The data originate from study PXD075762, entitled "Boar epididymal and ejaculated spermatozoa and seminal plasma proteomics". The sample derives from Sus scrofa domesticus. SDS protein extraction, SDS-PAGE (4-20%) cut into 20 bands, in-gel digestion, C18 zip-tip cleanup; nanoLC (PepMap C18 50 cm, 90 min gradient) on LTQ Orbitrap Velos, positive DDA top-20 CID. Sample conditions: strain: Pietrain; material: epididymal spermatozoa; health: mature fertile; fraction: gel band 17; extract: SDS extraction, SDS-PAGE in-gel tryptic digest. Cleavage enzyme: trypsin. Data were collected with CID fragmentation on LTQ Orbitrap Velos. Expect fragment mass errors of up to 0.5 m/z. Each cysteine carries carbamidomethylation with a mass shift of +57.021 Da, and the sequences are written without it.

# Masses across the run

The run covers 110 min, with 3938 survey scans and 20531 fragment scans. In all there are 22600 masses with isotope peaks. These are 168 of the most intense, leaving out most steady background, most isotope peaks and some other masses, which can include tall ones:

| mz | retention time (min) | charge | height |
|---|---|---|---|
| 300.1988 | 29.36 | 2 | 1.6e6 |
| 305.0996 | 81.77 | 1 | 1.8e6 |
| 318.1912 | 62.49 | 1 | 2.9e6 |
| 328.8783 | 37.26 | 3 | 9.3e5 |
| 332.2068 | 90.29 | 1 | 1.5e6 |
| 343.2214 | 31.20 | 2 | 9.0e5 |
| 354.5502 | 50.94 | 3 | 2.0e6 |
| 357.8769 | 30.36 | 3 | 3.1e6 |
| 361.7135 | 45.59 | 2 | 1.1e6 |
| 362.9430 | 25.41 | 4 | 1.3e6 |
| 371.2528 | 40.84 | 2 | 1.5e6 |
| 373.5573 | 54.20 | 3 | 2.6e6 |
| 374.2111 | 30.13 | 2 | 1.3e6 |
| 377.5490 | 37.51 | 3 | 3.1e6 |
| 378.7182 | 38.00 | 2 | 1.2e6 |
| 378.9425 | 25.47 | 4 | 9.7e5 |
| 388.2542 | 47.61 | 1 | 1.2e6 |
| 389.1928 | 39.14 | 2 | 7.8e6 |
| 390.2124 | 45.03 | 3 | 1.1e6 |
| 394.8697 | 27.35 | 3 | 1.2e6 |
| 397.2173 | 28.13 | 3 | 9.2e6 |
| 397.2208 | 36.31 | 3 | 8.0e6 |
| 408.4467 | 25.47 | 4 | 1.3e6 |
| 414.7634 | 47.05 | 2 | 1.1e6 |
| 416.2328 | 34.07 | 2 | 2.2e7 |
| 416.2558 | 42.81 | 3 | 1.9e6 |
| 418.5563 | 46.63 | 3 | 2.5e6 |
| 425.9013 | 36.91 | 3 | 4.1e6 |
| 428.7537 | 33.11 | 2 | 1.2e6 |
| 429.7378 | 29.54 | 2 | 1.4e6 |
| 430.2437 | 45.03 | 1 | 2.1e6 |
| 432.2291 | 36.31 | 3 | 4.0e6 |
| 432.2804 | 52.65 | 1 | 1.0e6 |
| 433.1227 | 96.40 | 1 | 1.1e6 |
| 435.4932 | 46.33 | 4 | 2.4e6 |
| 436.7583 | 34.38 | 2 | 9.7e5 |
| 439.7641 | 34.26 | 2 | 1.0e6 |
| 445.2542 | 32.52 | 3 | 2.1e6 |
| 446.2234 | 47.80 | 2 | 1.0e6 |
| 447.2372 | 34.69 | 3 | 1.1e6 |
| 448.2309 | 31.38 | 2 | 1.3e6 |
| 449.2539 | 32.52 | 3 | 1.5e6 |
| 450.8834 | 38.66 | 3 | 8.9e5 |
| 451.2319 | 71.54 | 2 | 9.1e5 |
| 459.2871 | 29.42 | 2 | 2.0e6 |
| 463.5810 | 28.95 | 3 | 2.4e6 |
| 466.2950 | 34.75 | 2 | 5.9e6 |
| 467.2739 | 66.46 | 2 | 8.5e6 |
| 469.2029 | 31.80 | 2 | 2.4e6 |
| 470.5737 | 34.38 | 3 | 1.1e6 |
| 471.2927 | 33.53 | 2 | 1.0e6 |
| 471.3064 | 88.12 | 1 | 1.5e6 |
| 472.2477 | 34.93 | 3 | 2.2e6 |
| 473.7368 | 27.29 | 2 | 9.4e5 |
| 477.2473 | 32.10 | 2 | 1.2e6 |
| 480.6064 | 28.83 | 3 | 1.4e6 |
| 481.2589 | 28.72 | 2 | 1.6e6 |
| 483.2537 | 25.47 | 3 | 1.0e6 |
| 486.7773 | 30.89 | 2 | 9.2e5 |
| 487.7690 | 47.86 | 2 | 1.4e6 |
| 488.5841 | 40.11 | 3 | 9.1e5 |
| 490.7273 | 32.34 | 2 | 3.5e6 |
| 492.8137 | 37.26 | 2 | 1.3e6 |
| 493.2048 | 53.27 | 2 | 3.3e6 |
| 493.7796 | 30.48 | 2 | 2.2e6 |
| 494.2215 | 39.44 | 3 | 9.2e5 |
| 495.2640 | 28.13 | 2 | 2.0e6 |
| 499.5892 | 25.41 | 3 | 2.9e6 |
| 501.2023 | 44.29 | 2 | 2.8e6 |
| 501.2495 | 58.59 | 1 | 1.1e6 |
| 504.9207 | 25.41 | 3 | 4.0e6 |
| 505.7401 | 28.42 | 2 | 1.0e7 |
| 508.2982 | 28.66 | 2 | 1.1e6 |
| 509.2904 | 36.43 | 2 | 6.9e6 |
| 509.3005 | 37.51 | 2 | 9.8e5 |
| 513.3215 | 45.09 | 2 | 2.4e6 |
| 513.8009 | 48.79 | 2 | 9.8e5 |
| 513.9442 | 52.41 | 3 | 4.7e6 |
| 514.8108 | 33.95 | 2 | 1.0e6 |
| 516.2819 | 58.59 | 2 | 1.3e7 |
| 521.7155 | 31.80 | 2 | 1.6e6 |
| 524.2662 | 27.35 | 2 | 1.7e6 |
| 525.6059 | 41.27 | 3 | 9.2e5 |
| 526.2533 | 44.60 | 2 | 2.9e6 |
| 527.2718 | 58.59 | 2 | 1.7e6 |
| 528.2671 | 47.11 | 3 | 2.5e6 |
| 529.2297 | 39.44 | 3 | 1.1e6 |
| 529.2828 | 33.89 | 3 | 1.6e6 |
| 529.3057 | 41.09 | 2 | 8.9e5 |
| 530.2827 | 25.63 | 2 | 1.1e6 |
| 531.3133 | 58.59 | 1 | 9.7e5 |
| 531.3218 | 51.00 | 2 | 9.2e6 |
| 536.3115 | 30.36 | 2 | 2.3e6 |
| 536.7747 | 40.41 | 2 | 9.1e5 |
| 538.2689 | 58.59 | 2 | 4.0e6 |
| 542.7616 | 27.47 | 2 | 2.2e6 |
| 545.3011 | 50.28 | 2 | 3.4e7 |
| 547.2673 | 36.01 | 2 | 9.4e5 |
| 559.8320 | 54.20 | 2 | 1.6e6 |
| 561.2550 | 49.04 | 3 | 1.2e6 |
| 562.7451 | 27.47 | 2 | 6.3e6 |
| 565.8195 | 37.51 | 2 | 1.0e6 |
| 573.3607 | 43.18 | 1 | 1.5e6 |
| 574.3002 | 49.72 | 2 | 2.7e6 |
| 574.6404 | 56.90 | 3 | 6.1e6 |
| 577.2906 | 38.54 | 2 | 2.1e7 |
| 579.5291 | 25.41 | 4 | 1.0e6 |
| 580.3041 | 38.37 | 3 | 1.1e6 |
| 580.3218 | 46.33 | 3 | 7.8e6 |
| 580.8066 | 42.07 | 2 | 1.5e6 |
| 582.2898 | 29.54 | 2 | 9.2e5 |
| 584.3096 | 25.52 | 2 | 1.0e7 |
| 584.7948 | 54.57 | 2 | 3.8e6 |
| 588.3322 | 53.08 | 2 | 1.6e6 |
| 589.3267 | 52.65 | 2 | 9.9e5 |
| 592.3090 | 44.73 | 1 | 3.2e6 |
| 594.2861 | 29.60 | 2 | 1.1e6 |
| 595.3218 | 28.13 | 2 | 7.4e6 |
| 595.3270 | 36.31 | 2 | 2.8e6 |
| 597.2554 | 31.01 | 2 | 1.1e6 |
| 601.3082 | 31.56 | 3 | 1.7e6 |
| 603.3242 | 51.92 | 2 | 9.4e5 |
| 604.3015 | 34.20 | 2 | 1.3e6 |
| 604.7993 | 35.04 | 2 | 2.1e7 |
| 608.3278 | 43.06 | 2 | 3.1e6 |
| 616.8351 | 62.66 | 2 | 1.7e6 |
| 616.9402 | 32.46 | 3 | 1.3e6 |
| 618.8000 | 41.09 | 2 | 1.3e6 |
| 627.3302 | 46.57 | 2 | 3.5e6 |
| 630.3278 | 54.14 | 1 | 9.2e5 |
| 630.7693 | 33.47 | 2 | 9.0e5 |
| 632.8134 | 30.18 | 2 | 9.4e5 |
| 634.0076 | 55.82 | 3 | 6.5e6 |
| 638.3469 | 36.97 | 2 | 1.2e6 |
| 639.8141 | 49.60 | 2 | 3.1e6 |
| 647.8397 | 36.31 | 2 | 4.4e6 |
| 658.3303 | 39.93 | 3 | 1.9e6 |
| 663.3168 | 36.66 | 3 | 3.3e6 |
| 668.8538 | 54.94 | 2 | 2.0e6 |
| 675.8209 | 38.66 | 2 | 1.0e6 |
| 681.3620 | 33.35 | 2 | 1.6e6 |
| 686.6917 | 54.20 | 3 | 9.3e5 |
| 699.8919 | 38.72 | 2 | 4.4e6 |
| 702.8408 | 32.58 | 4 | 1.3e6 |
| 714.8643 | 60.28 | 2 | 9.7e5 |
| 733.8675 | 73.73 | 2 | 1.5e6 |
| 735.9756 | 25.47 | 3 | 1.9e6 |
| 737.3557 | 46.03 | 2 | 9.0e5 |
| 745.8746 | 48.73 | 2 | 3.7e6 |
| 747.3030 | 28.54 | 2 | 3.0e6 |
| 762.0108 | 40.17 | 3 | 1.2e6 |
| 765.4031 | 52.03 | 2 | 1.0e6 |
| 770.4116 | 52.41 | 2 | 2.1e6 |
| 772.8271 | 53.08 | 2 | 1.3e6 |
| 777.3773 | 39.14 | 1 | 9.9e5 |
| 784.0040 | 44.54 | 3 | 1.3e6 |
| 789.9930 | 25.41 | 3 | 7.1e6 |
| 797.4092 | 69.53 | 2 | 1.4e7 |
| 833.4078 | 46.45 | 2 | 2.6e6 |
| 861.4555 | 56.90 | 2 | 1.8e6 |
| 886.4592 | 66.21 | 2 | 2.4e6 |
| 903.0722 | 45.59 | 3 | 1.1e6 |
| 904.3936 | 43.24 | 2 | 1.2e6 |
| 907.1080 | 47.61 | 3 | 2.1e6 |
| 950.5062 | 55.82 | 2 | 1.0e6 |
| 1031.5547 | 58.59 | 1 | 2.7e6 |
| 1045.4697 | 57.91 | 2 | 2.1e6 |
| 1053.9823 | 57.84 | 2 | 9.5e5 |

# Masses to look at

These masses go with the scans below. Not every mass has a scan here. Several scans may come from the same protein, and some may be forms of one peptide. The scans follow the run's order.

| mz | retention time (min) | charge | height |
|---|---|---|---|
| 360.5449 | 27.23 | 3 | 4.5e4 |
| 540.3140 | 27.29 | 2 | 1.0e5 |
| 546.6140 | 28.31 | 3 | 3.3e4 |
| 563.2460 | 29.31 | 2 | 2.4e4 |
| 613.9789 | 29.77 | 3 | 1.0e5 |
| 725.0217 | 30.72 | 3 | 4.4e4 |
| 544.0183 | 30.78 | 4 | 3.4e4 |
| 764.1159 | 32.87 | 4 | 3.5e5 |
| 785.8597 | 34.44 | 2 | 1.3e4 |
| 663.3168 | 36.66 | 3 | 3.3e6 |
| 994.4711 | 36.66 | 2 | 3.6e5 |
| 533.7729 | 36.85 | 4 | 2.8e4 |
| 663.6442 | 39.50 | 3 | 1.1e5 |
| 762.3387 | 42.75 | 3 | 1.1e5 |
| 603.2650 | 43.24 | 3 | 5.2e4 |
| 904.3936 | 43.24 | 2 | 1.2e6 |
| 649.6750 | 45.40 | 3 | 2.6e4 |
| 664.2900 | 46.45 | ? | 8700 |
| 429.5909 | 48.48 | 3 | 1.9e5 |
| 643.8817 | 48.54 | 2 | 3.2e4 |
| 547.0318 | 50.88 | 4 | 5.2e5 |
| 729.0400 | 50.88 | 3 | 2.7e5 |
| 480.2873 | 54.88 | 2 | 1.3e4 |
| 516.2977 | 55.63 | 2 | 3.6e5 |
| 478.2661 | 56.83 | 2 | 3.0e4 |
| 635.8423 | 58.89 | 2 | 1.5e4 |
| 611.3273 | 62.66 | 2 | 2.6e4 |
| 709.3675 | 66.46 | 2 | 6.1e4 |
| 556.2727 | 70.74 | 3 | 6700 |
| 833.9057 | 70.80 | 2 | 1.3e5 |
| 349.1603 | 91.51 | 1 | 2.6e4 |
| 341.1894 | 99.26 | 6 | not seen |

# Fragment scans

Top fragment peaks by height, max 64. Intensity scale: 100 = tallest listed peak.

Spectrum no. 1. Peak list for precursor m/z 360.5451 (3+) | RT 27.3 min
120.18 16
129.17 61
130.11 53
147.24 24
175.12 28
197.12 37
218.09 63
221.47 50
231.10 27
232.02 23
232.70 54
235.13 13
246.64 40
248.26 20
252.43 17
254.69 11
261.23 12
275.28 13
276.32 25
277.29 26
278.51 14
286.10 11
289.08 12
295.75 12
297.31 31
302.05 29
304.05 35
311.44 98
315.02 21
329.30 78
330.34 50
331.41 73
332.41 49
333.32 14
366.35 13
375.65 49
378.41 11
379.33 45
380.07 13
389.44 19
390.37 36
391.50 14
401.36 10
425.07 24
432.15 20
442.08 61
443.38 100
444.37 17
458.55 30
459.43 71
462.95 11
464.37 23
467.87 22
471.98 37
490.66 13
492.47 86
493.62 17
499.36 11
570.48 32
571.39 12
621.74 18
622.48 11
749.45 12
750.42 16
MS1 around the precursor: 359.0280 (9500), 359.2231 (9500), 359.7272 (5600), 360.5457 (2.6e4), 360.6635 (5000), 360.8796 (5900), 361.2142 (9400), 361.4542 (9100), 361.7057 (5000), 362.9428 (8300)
Proposed peptides:
  AHVALEQIAK (prob. 99%)
Source protein: Tetratricopeptide repeat protein 39B (A0A8D1YEB4)
Labelled peaks: y(1)-H2O at 129.17 | y(1) at 147.24 | y(2) at 218.09 | b(5)++ at 246.64 | b(6)++ at 311.44 | y(3) at 331.41 | b(7)++ at 375.65 | b(4) at 379.33 | b(8)++ at 432.15 | b(9)-H2O++ at 458.55 | y(4) at 459.43 | b(5) at 492.47 | b(5) isotope at 493.62 | b(7) at 749.45

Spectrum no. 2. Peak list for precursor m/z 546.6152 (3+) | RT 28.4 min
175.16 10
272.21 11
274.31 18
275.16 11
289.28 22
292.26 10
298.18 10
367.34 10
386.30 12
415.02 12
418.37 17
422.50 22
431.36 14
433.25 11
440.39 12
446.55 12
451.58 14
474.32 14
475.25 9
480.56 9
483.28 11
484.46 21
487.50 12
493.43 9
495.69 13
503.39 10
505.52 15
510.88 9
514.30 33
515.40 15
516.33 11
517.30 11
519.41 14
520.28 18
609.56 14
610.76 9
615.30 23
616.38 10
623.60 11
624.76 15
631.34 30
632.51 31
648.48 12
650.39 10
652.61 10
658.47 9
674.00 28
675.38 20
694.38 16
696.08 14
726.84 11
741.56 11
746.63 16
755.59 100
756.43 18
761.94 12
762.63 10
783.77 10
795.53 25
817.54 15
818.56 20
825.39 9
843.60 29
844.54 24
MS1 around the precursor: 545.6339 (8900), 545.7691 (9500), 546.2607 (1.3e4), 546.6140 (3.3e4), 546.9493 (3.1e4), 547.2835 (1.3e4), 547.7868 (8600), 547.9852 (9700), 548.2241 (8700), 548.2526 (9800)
Proposed peptides:
  KYEVQFPAEKENR (prob. 99%)
Source protein: Sperm acrosome associated 7 (SPACA7, A0A287AFA6)
Labelled peaks: y(1) at 175.16 | y(2) at 289.28 | b(2) at 292.26 | y(3) at 418.37 | y(7)++ at 422.50 | b(4) at 520.28 | y(10)++ at 609.56 | b(5)-NH3 at 631.34 | b(5) at 648.48 | y(11)++ at 674.00 | y(5) or b(11)++ at 675.38 | y(6) or y(12)-H2O++ at 746.63 | y(12)++ at 755.59 | b(6) at 795.53 | y(7) at 843.60

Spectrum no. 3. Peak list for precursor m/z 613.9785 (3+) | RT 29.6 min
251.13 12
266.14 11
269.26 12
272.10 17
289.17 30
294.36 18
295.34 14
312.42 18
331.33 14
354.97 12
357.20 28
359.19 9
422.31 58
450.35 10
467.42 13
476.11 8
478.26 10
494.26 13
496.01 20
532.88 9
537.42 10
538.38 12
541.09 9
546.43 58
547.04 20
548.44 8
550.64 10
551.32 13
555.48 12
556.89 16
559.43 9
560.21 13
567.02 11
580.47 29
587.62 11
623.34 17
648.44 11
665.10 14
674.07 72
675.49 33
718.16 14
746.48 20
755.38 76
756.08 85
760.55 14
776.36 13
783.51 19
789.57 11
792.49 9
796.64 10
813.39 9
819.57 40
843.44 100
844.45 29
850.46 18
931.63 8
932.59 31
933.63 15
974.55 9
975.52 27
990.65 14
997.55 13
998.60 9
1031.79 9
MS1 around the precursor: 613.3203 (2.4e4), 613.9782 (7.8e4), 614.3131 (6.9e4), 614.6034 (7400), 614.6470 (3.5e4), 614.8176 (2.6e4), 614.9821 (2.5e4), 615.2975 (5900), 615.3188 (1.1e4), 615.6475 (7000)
Compared with scan 2, this peptide measures about 202.09 Da heavier. Shared peaks include scan 2's y(2), y(7), y(7)++, y(11)++ and y(12)++. Shifted by that mass: that scan's b(2) to 494.26 (b(4) here), b(5) to 850.46 (b(7) here), b(6) to 997.55 (b(8) here).
Proposed peptides:
  TTKYEVQFPAEKENR (prob. 99%)
Source protein: Sperm acrosome associated 7 (SPACA7, A0A287AFA6)
Labelled peaks: y(2) at 289.17 | b(5)++ at 312.42 | y(7)++ at 422.31 | b(4) at 494.26 | y(8)++ at 496.01 | y(4) at 546.43 | b(5) at 623.34 | y(11)++ at 674.07 | y(5) at 675.49 | y(6) at 746.48 | y(12)++ at 755.38 | b(13)++ at 776.36 | y(13)++ at 819.57 | y(7) at 843.44 | y(7) isotope at 844.45 | b(7) at 850.46 | b(8) at 997.55 | b(8) isotope at 998.60

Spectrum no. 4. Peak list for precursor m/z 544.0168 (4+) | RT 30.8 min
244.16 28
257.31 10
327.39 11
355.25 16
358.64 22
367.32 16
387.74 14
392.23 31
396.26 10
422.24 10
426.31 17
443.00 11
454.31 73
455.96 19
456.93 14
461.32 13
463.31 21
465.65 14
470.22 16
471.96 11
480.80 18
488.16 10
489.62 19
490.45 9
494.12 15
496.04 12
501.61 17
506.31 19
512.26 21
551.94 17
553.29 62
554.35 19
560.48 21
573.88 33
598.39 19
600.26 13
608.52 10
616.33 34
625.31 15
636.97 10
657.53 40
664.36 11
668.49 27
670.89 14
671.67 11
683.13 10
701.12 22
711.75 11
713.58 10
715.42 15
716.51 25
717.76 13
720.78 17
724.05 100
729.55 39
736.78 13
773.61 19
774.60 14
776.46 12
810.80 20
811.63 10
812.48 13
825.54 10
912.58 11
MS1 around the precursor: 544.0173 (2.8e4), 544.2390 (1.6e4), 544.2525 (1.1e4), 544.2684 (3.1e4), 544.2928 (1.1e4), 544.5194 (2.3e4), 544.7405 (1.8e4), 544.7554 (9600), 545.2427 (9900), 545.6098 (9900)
Proposed peptides:
  GKGIAGREDVTDNSGYVSGYK (prob. 90%)
Source protein: Tubulin polymerization promoting protein family member 2 (TPPP2, A0A8D0QLY7)
Labelled peaks: y(3) at 367.32 | b(9)++ at 443.00 | y(4) at 454.31 | y(5) at 553.29 | y(5) isotope at 554.35 | b(13)++ at 657.53 | b(14)++ at 701.12 | y(6) at 716.51 | b(15)++ at 729.55 | y(7) at 773.61

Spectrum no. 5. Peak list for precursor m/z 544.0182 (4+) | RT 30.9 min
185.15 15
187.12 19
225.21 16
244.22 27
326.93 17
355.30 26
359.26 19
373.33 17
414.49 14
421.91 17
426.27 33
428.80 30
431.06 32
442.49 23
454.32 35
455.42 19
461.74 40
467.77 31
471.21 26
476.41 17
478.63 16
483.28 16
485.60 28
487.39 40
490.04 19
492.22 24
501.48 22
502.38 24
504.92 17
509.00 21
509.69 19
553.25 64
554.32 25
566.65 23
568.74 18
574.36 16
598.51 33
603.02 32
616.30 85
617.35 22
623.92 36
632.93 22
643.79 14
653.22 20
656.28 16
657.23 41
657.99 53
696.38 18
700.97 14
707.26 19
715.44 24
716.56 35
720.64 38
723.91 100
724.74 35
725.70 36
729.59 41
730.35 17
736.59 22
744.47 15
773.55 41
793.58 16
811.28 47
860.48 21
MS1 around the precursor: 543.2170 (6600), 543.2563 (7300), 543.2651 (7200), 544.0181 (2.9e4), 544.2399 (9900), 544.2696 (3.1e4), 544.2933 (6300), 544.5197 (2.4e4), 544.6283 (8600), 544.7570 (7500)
The same precursor as scan 4 and at about the same time. Shared peaks include scan 4's b(14)++, b(15)++, y(4), y(5), y(6) and y(7).
Proposed peptides:
  GKGIAGREDVTDNSGYVSGYK (prob. 90%)
Source protein: Tubulin polymerization promoting protein family member 2 (TPPP2, A0A8D0QLY7)
Labelled peaks: b(3)-H2O at 225.21 | y(8)++ at 431.06 | y(4) at 454.32 | b(14)+++ at 467.77 | y(5) at 553.25 | y(5) isotope at 554.32 | b(14)++ at 700.97 | y(6) at 716.56 | b(15)++ at 729.59 | y(7) at 773.55 | b(16)++ at 811.28 | y(8) at 860.48

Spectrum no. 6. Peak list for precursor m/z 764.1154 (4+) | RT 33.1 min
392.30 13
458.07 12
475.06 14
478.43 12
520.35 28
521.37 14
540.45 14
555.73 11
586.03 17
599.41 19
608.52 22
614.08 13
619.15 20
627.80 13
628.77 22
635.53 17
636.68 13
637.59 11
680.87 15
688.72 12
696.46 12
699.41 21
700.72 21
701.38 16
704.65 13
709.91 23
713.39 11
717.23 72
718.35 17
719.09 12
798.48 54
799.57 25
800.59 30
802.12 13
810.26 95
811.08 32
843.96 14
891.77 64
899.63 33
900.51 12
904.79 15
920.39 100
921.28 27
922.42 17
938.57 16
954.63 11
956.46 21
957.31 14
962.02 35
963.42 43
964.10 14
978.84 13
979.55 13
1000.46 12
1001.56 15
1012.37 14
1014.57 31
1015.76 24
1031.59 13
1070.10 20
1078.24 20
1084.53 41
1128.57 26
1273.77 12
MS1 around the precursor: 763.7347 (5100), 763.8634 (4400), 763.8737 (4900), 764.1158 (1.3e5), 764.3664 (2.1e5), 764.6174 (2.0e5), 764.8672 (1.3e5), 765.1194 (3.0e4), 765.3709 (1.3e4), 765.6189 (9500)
Proposed peptides: unknown

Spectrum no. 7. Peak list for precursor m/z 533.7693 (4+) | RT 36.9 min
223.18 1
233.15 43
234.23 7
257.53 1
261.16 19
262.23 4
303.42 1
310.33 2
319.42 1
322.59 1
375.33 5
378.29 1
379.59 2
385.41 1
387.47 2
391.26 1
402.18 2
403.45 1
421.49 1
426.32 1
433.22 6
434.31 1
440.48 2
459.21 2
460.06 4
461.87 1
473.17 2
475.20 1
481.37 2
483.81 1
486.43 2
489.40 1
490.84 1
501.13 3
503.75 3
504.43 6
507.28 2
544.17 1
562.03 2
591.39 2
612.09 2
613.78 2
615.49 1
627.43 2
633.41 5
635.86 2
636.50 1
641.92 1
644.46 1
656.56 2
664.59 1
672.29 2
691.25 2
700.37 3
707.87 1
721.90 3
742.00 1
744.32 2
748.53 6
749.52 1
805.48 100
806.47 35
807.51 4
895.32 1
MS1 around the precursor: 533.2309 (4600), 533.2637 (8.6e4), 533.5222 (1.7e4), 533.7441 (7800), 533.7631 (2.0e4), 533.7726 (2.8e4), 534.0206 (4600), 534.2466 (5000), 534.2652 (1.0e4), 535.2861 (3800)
Proposed peptides:
  GSENSSENKLELGPKVGGSSR (prob. 90%)
Source protein: HP domain-containing protein (A0A8D0MY01)
Labelled peaks: y(14)+++ at 481.37 | y(12)-H2O++ at 591.39 | b(8) at 805.48 | b(8) isotope at 806.47

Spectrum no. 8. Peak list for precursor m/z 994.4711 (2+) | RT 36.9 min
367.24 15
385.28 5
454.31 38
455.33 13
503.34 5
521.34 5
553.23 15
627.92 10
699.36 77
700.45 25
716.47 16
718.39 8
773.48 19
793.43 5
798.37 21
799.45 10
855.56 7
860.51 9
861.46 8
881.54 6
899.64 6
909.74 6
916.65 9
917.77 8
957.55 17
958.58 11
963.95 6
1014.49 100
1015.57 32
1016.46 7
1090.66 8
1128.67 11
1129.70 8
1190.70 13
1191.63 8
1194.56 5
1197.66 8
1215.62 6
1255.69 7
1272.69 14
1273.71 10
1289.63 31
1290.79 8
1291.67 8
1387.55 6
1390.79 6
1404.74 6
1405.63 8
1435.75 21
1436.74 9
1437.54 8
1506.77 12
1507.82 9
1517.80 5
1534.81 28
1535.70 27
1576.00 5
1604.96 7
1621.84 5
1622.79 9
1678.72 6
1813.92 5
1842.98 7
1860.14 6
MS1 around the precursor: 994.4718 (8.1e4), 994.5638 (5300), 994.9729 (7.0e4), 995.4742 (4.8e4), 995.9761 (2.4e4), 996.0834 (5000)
Compared with scan 4, this peptide measures about 185.11 Da lighter. The peaks in common include scan 4's y(3), y(4), y(5), y(6) and y(7).
Proposed peptides:
  GIAGREDVTDNSGYVSGYK (prob. 99%)
Source protein: Tubulin polymerization promoting protein family member 2 (TPPP2, A0A8D0QLY7)
Labelled peaks: y(3) at 367.24 | y(4) at 454.31 | b(5) at 455.33 | y(5) at 553.23 | b(7) at 699.36 | b(7) isotope at 700.45 | y(6) at 716.47 | b(14)++ at 718.39 | y(7) at 773.48 | b(8) at 798.37 | b(8) isotope at 799.45 | y(8) at 860.51 | b(9)-H2O at 881.54 | b(9) at 899.64 | y(17)++ at 909.74 | y(9)-NH3 at 957.55 | y(9)-NH3 isotope at 958.58 | b(10) at 1014.49 | b(10) isotope at 1015.57 | b(11) at 1128.67 | b(11) isotope at 1129.70 | y(11) at 1190.70 | y(11) isotope at 1191.63 | b(12)-H2O at 1197.66 | b(12) at 1215.62 | b(13)-NH3 at 1255.69 | b(13) at 1272.69 | b(13) isotope at 1273.71 | y(12) at 1289.63 | y(12) isotope at 1290.79 | y(13) at 1404.74 | b(14) at 1435.75 | b(14) isotope at 1436.74 | a(15) at 1506.77 | b(15)-NH3 at 1517.80 | b(15) at 1534.81 | b(15) isotope at 1535.70 | b(16) at 1621.84 | b(17) at 1678.72 | a(18) at 1813.92

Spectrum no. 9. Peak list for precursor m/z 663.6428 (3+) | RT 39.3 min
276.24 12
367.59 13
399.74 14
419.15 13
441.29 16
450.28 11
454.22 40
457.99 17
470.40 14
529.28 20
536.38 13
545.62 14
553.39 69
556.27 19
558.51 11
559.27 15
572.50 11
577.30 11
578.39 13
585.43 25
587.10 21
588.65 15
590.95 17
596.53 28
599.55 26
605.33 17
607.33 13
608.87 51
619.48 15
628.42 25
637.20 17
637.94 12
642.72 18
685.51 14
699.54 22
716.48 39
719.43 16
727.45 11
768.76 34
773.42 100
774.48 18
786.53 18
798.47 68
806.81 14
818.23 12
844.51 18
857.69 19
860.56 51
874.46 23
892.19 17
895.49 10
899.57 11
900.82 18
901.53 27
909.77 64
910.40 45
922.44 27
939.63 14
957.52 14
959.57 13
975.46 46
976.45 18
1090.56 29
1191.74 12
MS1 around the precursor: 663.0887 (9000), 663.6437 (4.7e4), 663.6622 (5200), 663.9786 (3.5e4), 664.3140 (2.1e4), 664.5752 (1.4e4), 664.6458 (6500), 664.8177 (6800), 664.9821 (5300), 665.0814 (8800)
Against scan 8, this peptide measures about 0.98 Da heavier. Shared peaks include scan 8's b(8), b(9), y(4), y(5), y(6), y(7), y(8) and y(17)++.
Proposed peptides:
  GIAGREDVTDN(+0.98)SGYVSGYK (prob. 98%)
Source protein: Tubulin polymerization promoting protein family member 2 (TPPP2, A0A8D0QLY7)
Labelled peaks: b(9)-H2O++ at 441.29 | b(9)++ at 450.28 | y(4) at 454.22 | y(5)-NH3 at 536.38 | y(5) at 553.39 | y(11)++ at 596.53 | y(17)+++ at 607.33 | b(12)++ at 608.87 | b(13)-H2O++ at 628.42 | y(6) at 716.48 | b(15)++ at 768.76 | y(7) at 773.42 | y(7) isotope at 774.48 | b(8) at 798.47 | y(8) at 860.56 | y(16)++ at 874.46 | b(9) at 899.57 | y(17)++ at 909.77 | y(9)-H2O or y(18)-H2O++ at 957.52 | y(9) at 975.46 | y(9) isotope at 976.45 | y(10) at 1090.56 | y(11) at 1191.74

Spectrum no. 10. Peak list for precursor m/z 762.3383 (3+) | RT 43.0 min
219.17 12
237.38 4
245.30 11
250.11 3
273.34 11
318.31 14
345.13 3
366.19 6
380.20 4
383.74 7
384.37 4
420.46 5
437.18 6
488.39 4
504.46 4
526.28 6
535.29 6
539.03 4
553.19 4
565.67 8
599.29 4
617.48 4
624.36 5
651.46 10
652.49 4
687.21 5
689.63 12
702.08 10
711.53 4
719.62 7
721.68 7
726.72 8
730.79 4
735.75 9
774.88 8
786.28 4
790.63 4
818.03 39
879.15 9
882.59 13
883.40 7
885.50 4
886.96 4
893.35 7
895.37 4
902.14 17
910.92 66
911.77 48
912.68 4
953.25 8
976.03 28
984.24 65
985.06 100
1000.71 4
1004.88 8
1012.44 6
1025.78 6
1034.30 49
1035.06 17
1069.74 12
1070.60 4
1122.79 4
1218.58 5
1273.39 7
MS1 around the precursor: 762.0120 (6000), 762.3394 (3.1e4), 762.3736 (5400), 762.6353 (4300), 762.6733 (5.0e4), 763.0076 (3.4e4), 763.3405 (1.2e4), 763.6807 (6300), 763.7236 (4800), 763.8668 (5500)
Proposed peptides:
  FAVFGESSSSGTEM(+15.99)NNKN(+0.98)FSK (prob. 70%)
  FAVFGESSSSGTEM(+15.99)N(+0.98)NKNFSK (prob. 15%)
  FAVFGESSSSGTEM(+15.99)NN(+0.98)KNFSK (prob. 5%)
Same sequence; the site is what is uncertain.
Source protein: Tubulin polymerization promoting protein family member 2 (TPPP2, A0A8D0QLY7)
Labelled peaks for the leading candidate: b(2) at 219.17 | b(3) at 318.31 | y(5) at 624.36 | b(6) at 651.46 | b(6) isotope at 652.49 | y(15)++ at 818.03 | y(16)++ at 882.59 | y(17)-H2O++ at 902.14 | y(17)++ at 910.92 | b(18)++ at 953.25 | y(18)++ at 984.24 | y(19)++ at 1034.30 | y(20)++ at 1069.74

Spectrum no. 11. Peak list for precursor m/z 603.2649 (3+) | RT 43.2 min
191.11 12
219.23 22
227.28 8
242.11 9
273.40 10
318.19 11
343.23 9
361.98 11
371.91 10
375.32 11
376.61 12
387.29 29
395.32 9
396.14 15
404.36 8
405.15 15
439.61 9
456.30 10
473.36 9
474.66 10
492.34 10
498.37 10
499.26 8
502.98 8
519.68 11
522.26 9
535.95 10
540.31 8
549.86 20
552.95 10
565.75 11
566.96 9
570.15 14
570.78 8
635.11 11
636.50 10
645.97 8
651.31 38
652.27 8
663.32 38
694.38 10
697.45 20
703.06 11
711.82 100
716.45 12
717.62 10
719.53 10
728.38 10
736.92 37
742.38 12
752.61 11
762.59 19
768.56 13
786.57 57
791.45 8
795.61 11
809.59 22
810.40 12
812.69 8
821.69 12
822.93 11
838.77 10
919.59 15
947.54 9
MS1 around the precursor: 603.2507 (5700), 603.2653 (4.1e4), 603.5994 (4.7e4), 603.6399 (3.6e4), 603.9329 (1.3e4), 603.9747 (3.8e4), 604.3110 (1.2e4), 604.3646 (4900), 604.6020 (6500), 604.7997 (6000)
Proposed peptides:
  FAVFGESSSSGTEM(+15.99)NNK (prob. 99%)
Source protein: Tubulin polymerization promoting protein family member 2 (TPPP2, A0A8D0QLY7)
Labelled peaks: a(2) at 191.11 | b(2) at 219.23 | b(3) at 318.19 | y(3) at 375.32 | y(9)++ at 492.34 | y(4) or b(5) at 522.26 | y(10)++ at 535.95 | y(5) or b(6) at 651.31 | y(13)-H2O++ at 663.32 | y(14)-H2O++ at 736.92 | y(15)-H2O++ at 786.57 | y(7)-H2O at 791.45 | y(15)++ at 795.61 | y(7) at 809.59 | y(7) isotope at 810.40

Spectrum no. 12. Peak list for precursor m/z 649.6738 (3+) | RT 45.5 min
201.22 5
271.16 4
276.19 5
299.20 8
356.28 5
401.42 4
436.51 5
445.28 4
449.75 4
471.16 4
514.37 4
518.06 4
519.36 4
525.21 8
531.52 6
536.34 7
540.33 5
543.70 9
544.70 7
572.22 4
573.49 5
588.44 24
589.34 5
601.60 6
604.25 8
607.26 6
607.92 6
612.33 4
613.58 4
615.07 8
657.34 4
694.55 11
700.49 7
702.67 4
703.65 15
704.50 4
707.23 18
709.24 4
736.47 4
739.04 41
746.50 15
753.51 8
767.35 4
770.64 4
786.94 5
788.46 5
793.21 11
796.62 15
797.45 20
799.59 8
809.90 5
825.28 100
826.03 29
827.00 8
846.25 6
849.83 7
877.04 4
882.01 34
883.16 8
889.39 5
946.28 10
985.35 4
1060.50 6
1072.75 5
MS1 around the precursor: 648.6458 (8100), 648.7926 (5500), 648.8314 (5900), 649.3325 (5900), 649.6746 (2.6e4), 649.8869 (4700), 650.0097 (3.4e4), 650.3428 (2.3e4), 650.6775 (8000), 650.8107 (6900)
Proposed peptides:
  ANIGDAQAM(+15.99)GQKPITFLR (prob. 90%)
Source protein: Alanine aminotransferase 1 (PPP1R16A, A0A287BMB4)
Labelled peaks: b(3) at 299.20 | b(4) at 356.28 | b(5) at 471.16 | y(4)-NH3 at 519.36 | y(4) at 536.34 | y(16)+++ at 588.44 | y(10)++ at 604.25 | y(12)-H2O++ at 694.55 | y(12)++ at 703.65 | y(13)++ at 739.04 | y(6) at 746.50 | y(14)++ at 796.62 | y(15)++ at 825.28

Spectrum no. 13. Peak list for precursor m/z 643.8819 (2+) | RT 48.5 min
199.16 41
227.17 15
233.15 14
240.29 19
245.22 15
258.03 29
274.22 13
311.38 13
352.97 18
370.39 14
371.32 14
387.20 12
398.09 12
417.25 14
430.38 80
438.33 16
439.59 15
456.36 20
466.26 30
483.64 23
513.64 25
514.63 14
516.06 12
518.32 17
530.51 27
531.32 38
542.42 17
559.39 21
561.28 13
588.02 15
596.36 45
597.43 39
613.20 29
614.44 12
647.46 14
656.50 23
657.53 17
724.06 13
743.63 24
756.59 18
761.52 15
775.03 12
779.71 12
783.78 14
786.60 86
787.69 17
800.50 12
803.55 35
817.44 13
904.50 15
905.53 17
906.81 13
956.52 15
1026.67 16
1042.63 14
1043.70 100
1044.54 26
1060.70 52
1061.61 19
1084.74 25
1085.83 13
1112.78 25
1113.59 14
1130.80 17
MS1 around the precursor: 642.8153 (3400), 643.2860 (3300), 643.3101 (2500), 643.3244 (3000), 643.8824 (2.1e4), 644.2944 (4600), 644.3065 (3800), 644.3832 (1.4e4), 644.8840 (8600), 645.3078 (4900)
Proposed peptides:
  ILSGIFPERVR (prob. 99%)
Source protein: Speriolin (A0A8D0NCJ6)
Labelled peaks: a(2) at 199.16 | b(2) at 227.17 | y(2) at 274.22 | b(4) at 371.32 | y(3) at 430.38 | a(5) at 456.36 | y(4)-NH3 at 542.42 | y(4) at 559.39 | y(5) at 656.50 | y(6) at 803.55 | y(9)-H2O at 1042.63 | y(9)-NH3 at 1043.70 | y(9)-NH3 isotope at 1044.54 | y(9) at 1060.70 | y(9) isotope at 1061.61 | a(10) at 1084.74 | b(10) at 1112.78 | b(10) isotope at 1113.59

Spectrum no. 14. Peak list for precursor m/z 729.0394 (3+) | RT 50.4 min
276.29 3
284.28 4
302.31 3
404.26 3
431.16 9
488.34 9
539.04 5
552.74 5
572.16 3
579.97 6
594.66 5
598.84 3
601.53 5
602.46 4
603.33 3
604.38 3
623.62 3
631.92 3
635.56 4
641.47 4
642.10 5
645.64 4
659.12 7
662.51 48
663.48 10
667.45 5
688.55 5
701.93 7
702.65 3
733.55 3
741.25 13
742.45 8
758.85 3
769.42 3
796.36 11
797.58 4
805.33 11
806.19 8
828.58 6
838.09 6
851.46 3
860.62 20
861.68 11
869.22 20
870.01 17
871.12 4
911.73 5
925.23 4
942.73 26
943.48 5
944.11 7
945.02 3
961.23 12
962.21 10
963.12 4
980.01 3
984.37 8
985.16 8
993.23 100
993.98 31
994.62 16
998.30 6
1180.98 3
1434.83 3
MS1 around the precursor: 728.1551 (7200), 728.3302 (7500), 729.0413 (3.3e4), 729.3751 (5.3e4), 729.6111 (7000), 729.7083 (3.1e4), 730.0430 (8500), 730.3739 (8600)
Proposed peptides:
  TVTFQQFQEAM(+15.99)KELGQKR (prob. 99%)
Source protein: Tubulin polymerization promoting protein family member 2 (TPPP2, A0A8D0QLY7)
Labelled peaks: b(3) at 302.31 | y(3) or b(4)-H2O at 431.16 | y(4) at 488.34 | y(9)++ at 539.04 | y(5) at 601.53 | y(16)+++ at 662.51 | y(11)++ at 667.45 | y(12)++ at 741.25 | y(13)-NH3++ or y(13)-H2O++ at 796.36 | y(13)++ at 805.33 | y(14)++ or b(15)-H2O++ at 869.22 | y(15)++ at 942.73 | y(16)++ at 993.23

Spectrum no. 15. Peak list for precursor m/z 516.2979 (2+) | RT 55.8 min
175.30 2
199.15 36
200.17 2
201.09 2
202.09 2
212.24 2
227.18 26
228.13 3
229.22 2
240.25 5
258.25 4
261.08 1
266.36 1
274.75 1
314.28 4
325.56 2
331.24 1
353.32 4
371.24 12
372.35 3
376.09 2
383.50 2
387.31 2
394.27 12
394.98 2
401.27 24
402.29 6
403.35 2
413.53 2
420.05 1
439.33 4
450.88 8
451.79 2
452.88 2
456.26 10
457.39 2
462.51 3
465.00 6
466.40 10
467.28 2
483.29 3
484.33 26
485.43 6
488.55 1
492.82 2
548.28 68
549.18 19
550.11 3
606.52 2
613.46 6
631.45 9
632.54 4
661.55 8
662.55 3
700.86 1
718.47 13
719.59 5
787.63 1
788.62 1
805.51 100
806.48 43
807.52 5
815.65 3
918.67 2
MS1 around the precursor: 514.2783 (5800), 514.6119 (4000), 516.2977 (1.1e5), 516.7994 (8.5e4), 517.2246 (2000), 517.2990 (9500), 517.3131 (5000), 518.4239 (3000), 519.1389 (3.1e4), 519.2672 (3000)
Against scan 13, this peptide measures about 255.17 Da lighter. Shared peaks include that scan's b(2) and b(4). Shifted by that mass: that scan's y(5) to 401.27 (y(3) here), y(6) to 548.28 (y(4) here), y(9) to 805.51 (y(7) here).
Proposed peptides:
  ILSGIFPER (prob. 99%)
Source protein: Speriolin (A0A8D0NCJ6)
Labelled peaks: a(2) at 199.15 | b(2) at 227.18 | b(3) at 314.28 | b(4)-H2O at 353.32 | b(4) at 371.24 | b(4) isotope at 372.35 | y(7)-H2O++ at 394.27 | y(3) at 401.27 | y(3) isotope at 402.29 | b(5)-H2O at 466.40 | b(5)-H2O isotope at 467.28 | b(5) at 484.33 | b(5) isotope at 485.43 | y(4) at 548.28 | y(4) isotope at 549.18 | b(6)-H2O at 613.46 | b(6) at 631.45 | b(6) isotope at 632.54 | y(5) at 661.55 | y(5) isotope at 662.55 | y(6) at 718.47 | y(6) isotope at 719.59 | y(7) at 805.51 | y(7) isotope at 806.48

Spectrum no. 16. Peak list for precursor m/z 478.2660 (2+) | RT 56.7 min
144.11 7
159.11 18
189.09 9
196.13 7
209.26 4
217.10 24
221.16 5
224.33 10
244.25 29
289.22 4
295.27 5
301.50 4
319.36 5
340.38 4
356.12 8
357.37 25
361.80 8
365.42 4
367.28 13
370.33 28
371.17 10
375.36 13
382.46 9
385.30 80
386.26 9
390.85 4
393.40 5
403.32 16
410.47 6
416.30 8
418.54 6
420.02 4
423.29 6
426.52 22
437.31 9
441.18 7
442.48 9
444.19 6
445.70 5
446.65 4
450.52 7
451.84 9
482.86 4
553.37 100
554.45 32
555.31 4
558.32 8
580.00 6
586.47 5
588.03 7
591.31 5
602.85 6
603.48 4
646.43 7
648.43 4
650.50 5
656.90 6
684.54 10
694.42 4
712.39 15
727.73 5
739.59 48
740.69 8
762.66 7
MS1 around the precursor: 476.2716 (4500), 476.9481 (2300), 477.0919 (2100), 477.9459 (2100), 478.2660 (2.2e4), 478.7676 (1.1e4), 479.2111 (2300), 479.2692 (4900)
Proposed peptides:
  DTWPVLPK (prob. 85%)
Source protein: Testis expressed 43 (SPMIP10, A0A8D1APA3)
Labelled peaks: W immonium at 159.11 | a(2) at 189.09 | b(2) at 217.10 | y(2) at 244.25 | y(3)-NH3 at 340.38 | y(3) at 357.37 | y(6)++ at 370.33 | a(3) at 375.36 | b(3)-H2O at 385.30 | b(3)-H2O isotope at 386.26 | b(3) at 403.32 | y(5) at 553.37 | y(5) isotope at 554.45 | b(6)-H2O at 694.42 | b(6) at 712.39 | y(6) at 739.59 | y(6) isotope at 740.69

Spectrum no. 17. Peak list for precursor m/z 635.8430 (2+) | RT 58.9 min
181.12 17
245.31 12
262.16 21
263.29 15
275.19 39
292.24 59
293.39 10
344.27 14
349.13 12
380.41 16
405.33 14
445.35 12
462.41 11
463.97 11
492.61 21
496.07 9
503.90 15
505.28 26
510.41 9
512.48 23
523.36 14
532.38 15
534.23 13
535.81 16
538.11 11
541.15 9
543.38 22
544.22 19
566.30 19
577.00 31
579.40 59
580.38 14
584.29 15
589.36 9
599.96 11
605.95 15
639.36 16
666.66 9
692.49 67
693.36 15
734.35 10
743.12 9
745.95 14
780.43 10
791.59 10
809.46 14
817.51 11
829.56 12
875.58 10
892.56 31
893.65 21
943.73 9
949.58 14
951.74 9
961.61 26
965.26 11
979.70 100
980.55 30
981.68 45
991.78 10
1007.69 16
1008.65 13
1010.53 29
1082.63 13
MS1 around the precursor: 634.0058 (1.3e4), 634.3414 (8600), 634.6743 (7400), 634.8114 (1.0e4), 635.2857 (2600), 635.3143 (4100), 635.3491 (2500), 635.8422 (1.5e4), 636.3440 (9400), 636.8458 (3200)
Proposed peptides:
  YQSTVISLGFR (prob. 99%)
Source protein: Testis expressed 43 (SPMIP10, A0A8D1APA3)
Labelled peaks: b(2)-NH3 at 275.19 | b(2) at 292.24 | y(5) at 579.40 | y(5) isotope at 580.38 | y(6) at 692.49 | y(6) isotope at 693.36 | y(7) at 791.59 | b(8)-NH3 or y(8)-NH3 at 875.58 | y(8) or b(8) at 892.56 | b(9) at 949.58 | y(9)-H2O at 961.61 | y(9) at 979.70 | y(9) isotope at 980.55

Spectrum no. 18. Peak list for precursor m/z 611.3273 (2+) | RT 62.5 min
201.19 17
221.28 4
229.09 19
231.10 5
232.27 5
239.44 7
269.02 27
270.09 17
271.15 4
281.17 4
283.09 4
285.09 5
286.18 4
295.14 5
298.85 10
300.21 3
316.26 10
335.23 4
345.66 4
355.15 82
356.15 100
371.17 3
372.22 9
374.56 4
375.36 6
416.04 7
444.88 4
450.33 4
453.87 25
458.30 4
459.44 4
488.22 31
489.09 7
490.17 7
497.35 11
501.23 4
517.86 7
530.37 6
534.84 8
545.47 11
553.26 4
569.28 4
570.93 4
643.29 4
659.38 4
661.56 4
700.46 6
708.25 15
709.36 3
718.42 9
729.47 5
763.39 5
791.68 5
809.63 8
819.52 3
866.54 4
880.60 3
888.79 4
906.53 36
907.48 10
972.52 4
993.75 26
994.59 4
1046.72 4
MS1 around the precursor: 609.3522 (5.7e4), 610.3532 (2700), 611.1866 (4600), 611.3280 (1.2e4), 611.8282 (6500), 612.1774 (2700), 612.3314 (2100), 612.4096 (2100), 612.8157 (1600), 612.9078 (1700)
Proposed peptides:
  DLSPTYSILGR (prob. 99%)
Source protein: Ciliary microtubule associated protein 1A (CIMAP1A, A0A8D1CY36)
Labelled peaks: a(2) at 201.19 | b(2) at 229.09 | y(2) at 232.27 | b(3) at 316.26 | y(6)++ at 355.15 | y(8)++ at 453.87 | y(4) at 458.30 | y(9)++ at 497.35 | y(5) at 545.47 | b(6)-H2O at 659.38 | y(6) at 708.25 | y(6) isotope at 709.36 | y(7)-H2O at 791.68 | y(7) at 809.63 | y(8) at 906.53 | y(8) isotope at 907.48 | b(9)-H2O at 972.52 | y(9) at 993.75 | y(9) isotope at 994.59

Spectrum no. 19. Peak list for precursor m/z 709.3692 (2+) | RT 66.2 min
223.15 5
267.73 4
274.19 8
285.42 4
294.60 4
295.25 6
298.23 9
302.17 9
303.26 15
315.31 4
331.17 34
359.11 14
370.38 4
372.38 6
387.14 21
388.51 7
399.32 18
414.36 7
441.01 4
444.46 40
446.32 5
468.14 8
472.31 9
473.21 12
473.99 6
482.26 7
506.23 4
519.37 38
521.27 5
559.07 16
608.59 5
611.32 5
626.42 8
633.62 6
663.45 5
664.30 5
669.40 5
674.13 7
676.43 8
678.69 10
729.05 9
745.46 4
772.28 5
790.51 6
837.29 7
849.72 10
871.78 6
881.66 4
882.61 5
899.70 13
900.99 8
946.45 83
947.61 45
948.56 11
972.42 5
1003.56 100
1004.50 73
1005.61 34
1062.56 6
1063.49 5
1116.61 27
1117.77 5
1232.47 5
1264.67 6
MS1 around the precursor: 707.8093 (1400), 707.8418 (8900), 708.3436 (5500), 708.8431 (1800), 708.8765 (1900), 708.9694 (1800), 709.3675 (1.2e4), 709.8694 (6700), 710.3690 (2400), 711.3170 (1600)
Proposed peptides:
  GPFIGPGCLPQFK (prob. 99%)
Source protein: Acrosin (ACR, P08001)
Labelled peaks: a(3) at 274.19 | b(3) at 302.17 | b(5) at 472.31 | y(4) at 519.37 | y(10)++ at 559.07 | b(7) at 626.42 | y(8) at 946.45 | y(8) isotope at 947.61 | y(9) at 1003.56 | y(9) isotope at 1004.50 | y(10) at 1116.61 | y(10) isotope at 1117.77

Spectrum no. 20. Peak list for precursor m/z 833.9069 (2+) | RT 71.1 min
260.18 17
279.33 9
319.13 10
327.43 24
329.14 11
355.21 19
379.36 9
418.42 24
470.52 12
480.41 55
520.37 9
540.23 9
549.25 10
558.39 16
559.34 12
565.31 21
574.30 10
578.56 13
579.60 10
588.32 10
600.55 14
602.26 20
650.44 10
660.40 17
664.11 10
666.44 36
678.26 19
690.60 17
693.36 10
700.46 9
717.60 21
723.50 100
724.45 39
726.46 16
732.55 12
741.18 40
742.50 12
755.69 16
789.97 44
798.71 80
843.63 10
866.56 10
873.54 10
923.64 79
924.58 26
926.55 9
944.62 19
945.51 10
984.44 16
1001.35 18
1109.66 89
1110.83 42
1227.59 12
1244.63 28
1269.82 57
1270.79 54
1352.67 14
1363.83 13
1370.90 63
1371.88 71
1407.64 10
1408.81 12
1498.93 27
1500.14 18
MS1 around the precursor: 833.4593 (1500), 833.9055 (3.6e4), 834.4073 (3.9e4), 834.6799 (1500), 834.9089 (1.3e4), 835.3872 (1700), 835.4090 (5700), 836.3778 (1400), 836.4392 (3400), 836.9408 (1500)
Proposed peptides:
  APQTCWVTGWGYLK (prob. 99%)
Source protein: Acrosin (ACR, P08001)
Labelled peaks: y(2) at 260.18 | b(3)-H2O at 279.33 | y(4) at 480.41 | b(5) at 558.39 | y(5) at 666.44 | y(6) at 723.50 | y(6) isotope at 724.45 | b(6)-H2O at 726.46 | y(13)++ at 798.71 | b(7) at 843.63 | y(8) at 923.64 | y(8) isotope at 924.58 | b(8)-H2O at 926.55 | b(8) at 944.62 | b(8) isotope at 945.51 | y(9) at 1109.66 | y(9) isotope at 1110.83 | b(11)-NH3 at 1227.59 | b(11) at 1244.63 | y(10) at 1269.82 | y(10) isotope at 1270.79 | y(11) at 1370.90 | b(12) at 1407.64 | y(12) at 1498.93

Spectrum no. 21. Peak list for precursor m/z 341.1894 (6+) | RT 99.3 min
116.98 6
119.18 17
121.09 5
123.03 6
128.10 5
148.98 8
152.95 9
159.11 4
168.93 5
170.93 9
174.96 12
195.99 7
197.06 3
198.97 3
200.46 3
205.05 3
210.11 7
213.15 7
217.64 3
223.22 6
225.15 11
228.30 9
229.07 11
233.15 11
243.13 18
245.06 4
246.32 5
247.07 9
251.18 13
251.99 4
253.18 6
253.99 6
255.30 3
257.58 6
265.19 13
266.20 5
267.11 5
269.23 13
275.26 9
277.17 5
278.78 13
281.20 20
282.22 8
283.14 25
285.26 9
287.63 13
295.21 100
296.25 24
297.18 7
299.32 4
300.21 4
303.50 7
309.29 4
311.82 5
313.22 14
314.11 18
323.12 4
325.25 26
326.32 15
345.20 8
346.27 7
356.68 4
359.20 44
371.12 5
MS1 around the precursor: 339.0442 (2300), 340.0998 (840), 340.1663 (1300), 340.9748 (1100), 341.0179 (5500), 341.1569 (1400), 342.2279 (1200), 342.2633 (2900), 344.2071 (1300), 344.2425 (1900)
Proposed peptides: unknown

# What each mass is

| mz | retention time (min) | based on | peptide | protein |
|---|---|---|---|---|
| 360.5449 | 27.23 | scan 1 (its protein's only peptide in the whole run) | AHVALEQIAK | Tetratricopeptide repeat protein 39B (A0A8D1YEB4) (rests on one peptide) |
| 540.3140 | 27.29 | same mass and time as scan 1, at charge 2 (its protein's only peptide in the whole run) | AHVALEQIAK | Tetratricopeptide repeat protein 39B (A0A8D1YEB4) (rests on one peptide) |
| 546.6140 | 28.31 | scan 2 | KYEVQFPAEKENR | SPACA7 |
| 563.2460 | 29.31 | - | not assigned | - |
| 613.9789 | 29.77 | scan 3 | TTKYEVQFPAEKENR | SPACA7 |
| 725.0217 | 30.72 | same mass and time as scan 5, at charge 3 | GKGIAGREDVTDNSGYVSGYK | TPPP2 |
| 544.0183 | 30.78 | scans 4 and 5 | GKGIAGREDVTDNSGYVSGYK | TPPP2 |
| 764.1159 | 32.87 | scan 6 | not assigned | - |
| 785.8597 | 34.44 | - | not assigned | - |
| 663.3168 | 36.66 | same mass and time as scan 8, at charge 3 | GIAGREDVTDNSGYVSGYK | TPPP2 |
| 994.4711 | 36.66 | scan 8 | GIAGREDVTDNSGYVSGYK | TPPP2 |
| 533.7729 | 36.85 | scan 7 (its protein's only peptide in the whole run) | GSENSSENKLELGPKVGGSSR | HP domain-containing protein (A0A8D0MY01) (rests on one peptide) |
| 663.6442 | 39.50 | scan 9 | GIAGREDVTDN(+0.98)SGYVSGYK | TPPP2 |
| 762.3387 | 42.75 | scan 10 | FAVFGESSSSGTEM(+15.99)NNKN(+0.98)FSK (site uncertain) | TPPP2 |
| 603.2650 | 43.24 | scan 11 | FAVFGESSSSGTEM(+15.99)NNK | TPPP2 |
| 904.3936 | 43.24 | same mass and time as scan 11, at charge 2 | FAVFGESSSSGTEM(+15.99)NNK | TPPP2 |
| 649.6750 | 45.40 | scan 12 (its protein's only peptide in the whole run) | ANIGDAQAM(+15.99)GQKPITFLR | PPP1R16A (rests on one peptide) |
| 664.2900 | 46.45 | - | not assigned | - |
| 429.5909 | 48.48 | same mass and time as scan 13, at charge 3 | ILSGIFPERVR | Speriolin (A0A8D0NCJ6) |
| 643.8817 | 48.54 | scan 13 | ILSGIFPERVR | Speriolin (A0A8D0NCJ6) |
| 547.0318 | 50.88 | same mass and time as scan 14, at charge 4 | TVTFQQFQEAM(+15.99)KELGQKR | TPPP2 |
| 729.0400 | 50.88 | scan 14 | TVTFQQFQEAM(+15.99)KELGQKR | TPPP2 |
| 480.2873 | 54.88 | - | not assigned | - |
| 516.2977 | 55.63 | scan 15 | ILSGIFPER | Speriolin (A0A8D0NCJ6) |
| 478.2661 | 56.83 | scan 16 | DTWPVLPK | SPMIP10 |
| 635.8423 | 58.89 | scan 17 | YQSTVISLGFR | SPMIP10 |
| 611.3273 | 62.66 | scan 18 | DLSPTYSILGR | CIMAP1A |
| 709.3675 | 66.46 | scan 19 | GPFIGPGCLPQFK | ACR |
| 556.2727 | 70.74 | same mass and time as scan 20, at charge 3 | APQTCWVTGWGYLK | ACR |
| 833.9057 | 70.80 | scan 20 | APQTCWVTGWGYLK | ACR |
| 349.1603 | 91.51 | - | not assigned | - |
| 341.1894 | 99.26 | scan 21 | not assigned | - |

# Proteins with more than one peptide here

- Scans 2 and 3: 2 peptides of Sperm acrosome associated 7 (SPACA7, A0A287AFA6). These scans cover residues 280-294 of its 353 residues.
- Scans 4, 5, 8, 9, 10, 11 and 14: 5 peptides of Tubulin polymerization promoting protein family member 2 (TPPP2, A0A8D0QLY7). These scans cover residues 12-32, 64-81 and 140-160 of its 171 residues.
- Scans 13 and 15: 2 peptides of Speriolin (A0A8D0NCJ6). These scans cover residues 439-449 of its 573 residues.
- Scans 16 and 17: 2 peptides of Testis expressed 43 (SPMIP10, A0A8D1APA3). These scans cover residues 15-22 and 129-139 of its 143 residues.
- Scans 19 and 20: 2 peptides of Acrosin (ACR, P08001). These scans cover residues 153-165 and 171-184 of its 415 residues.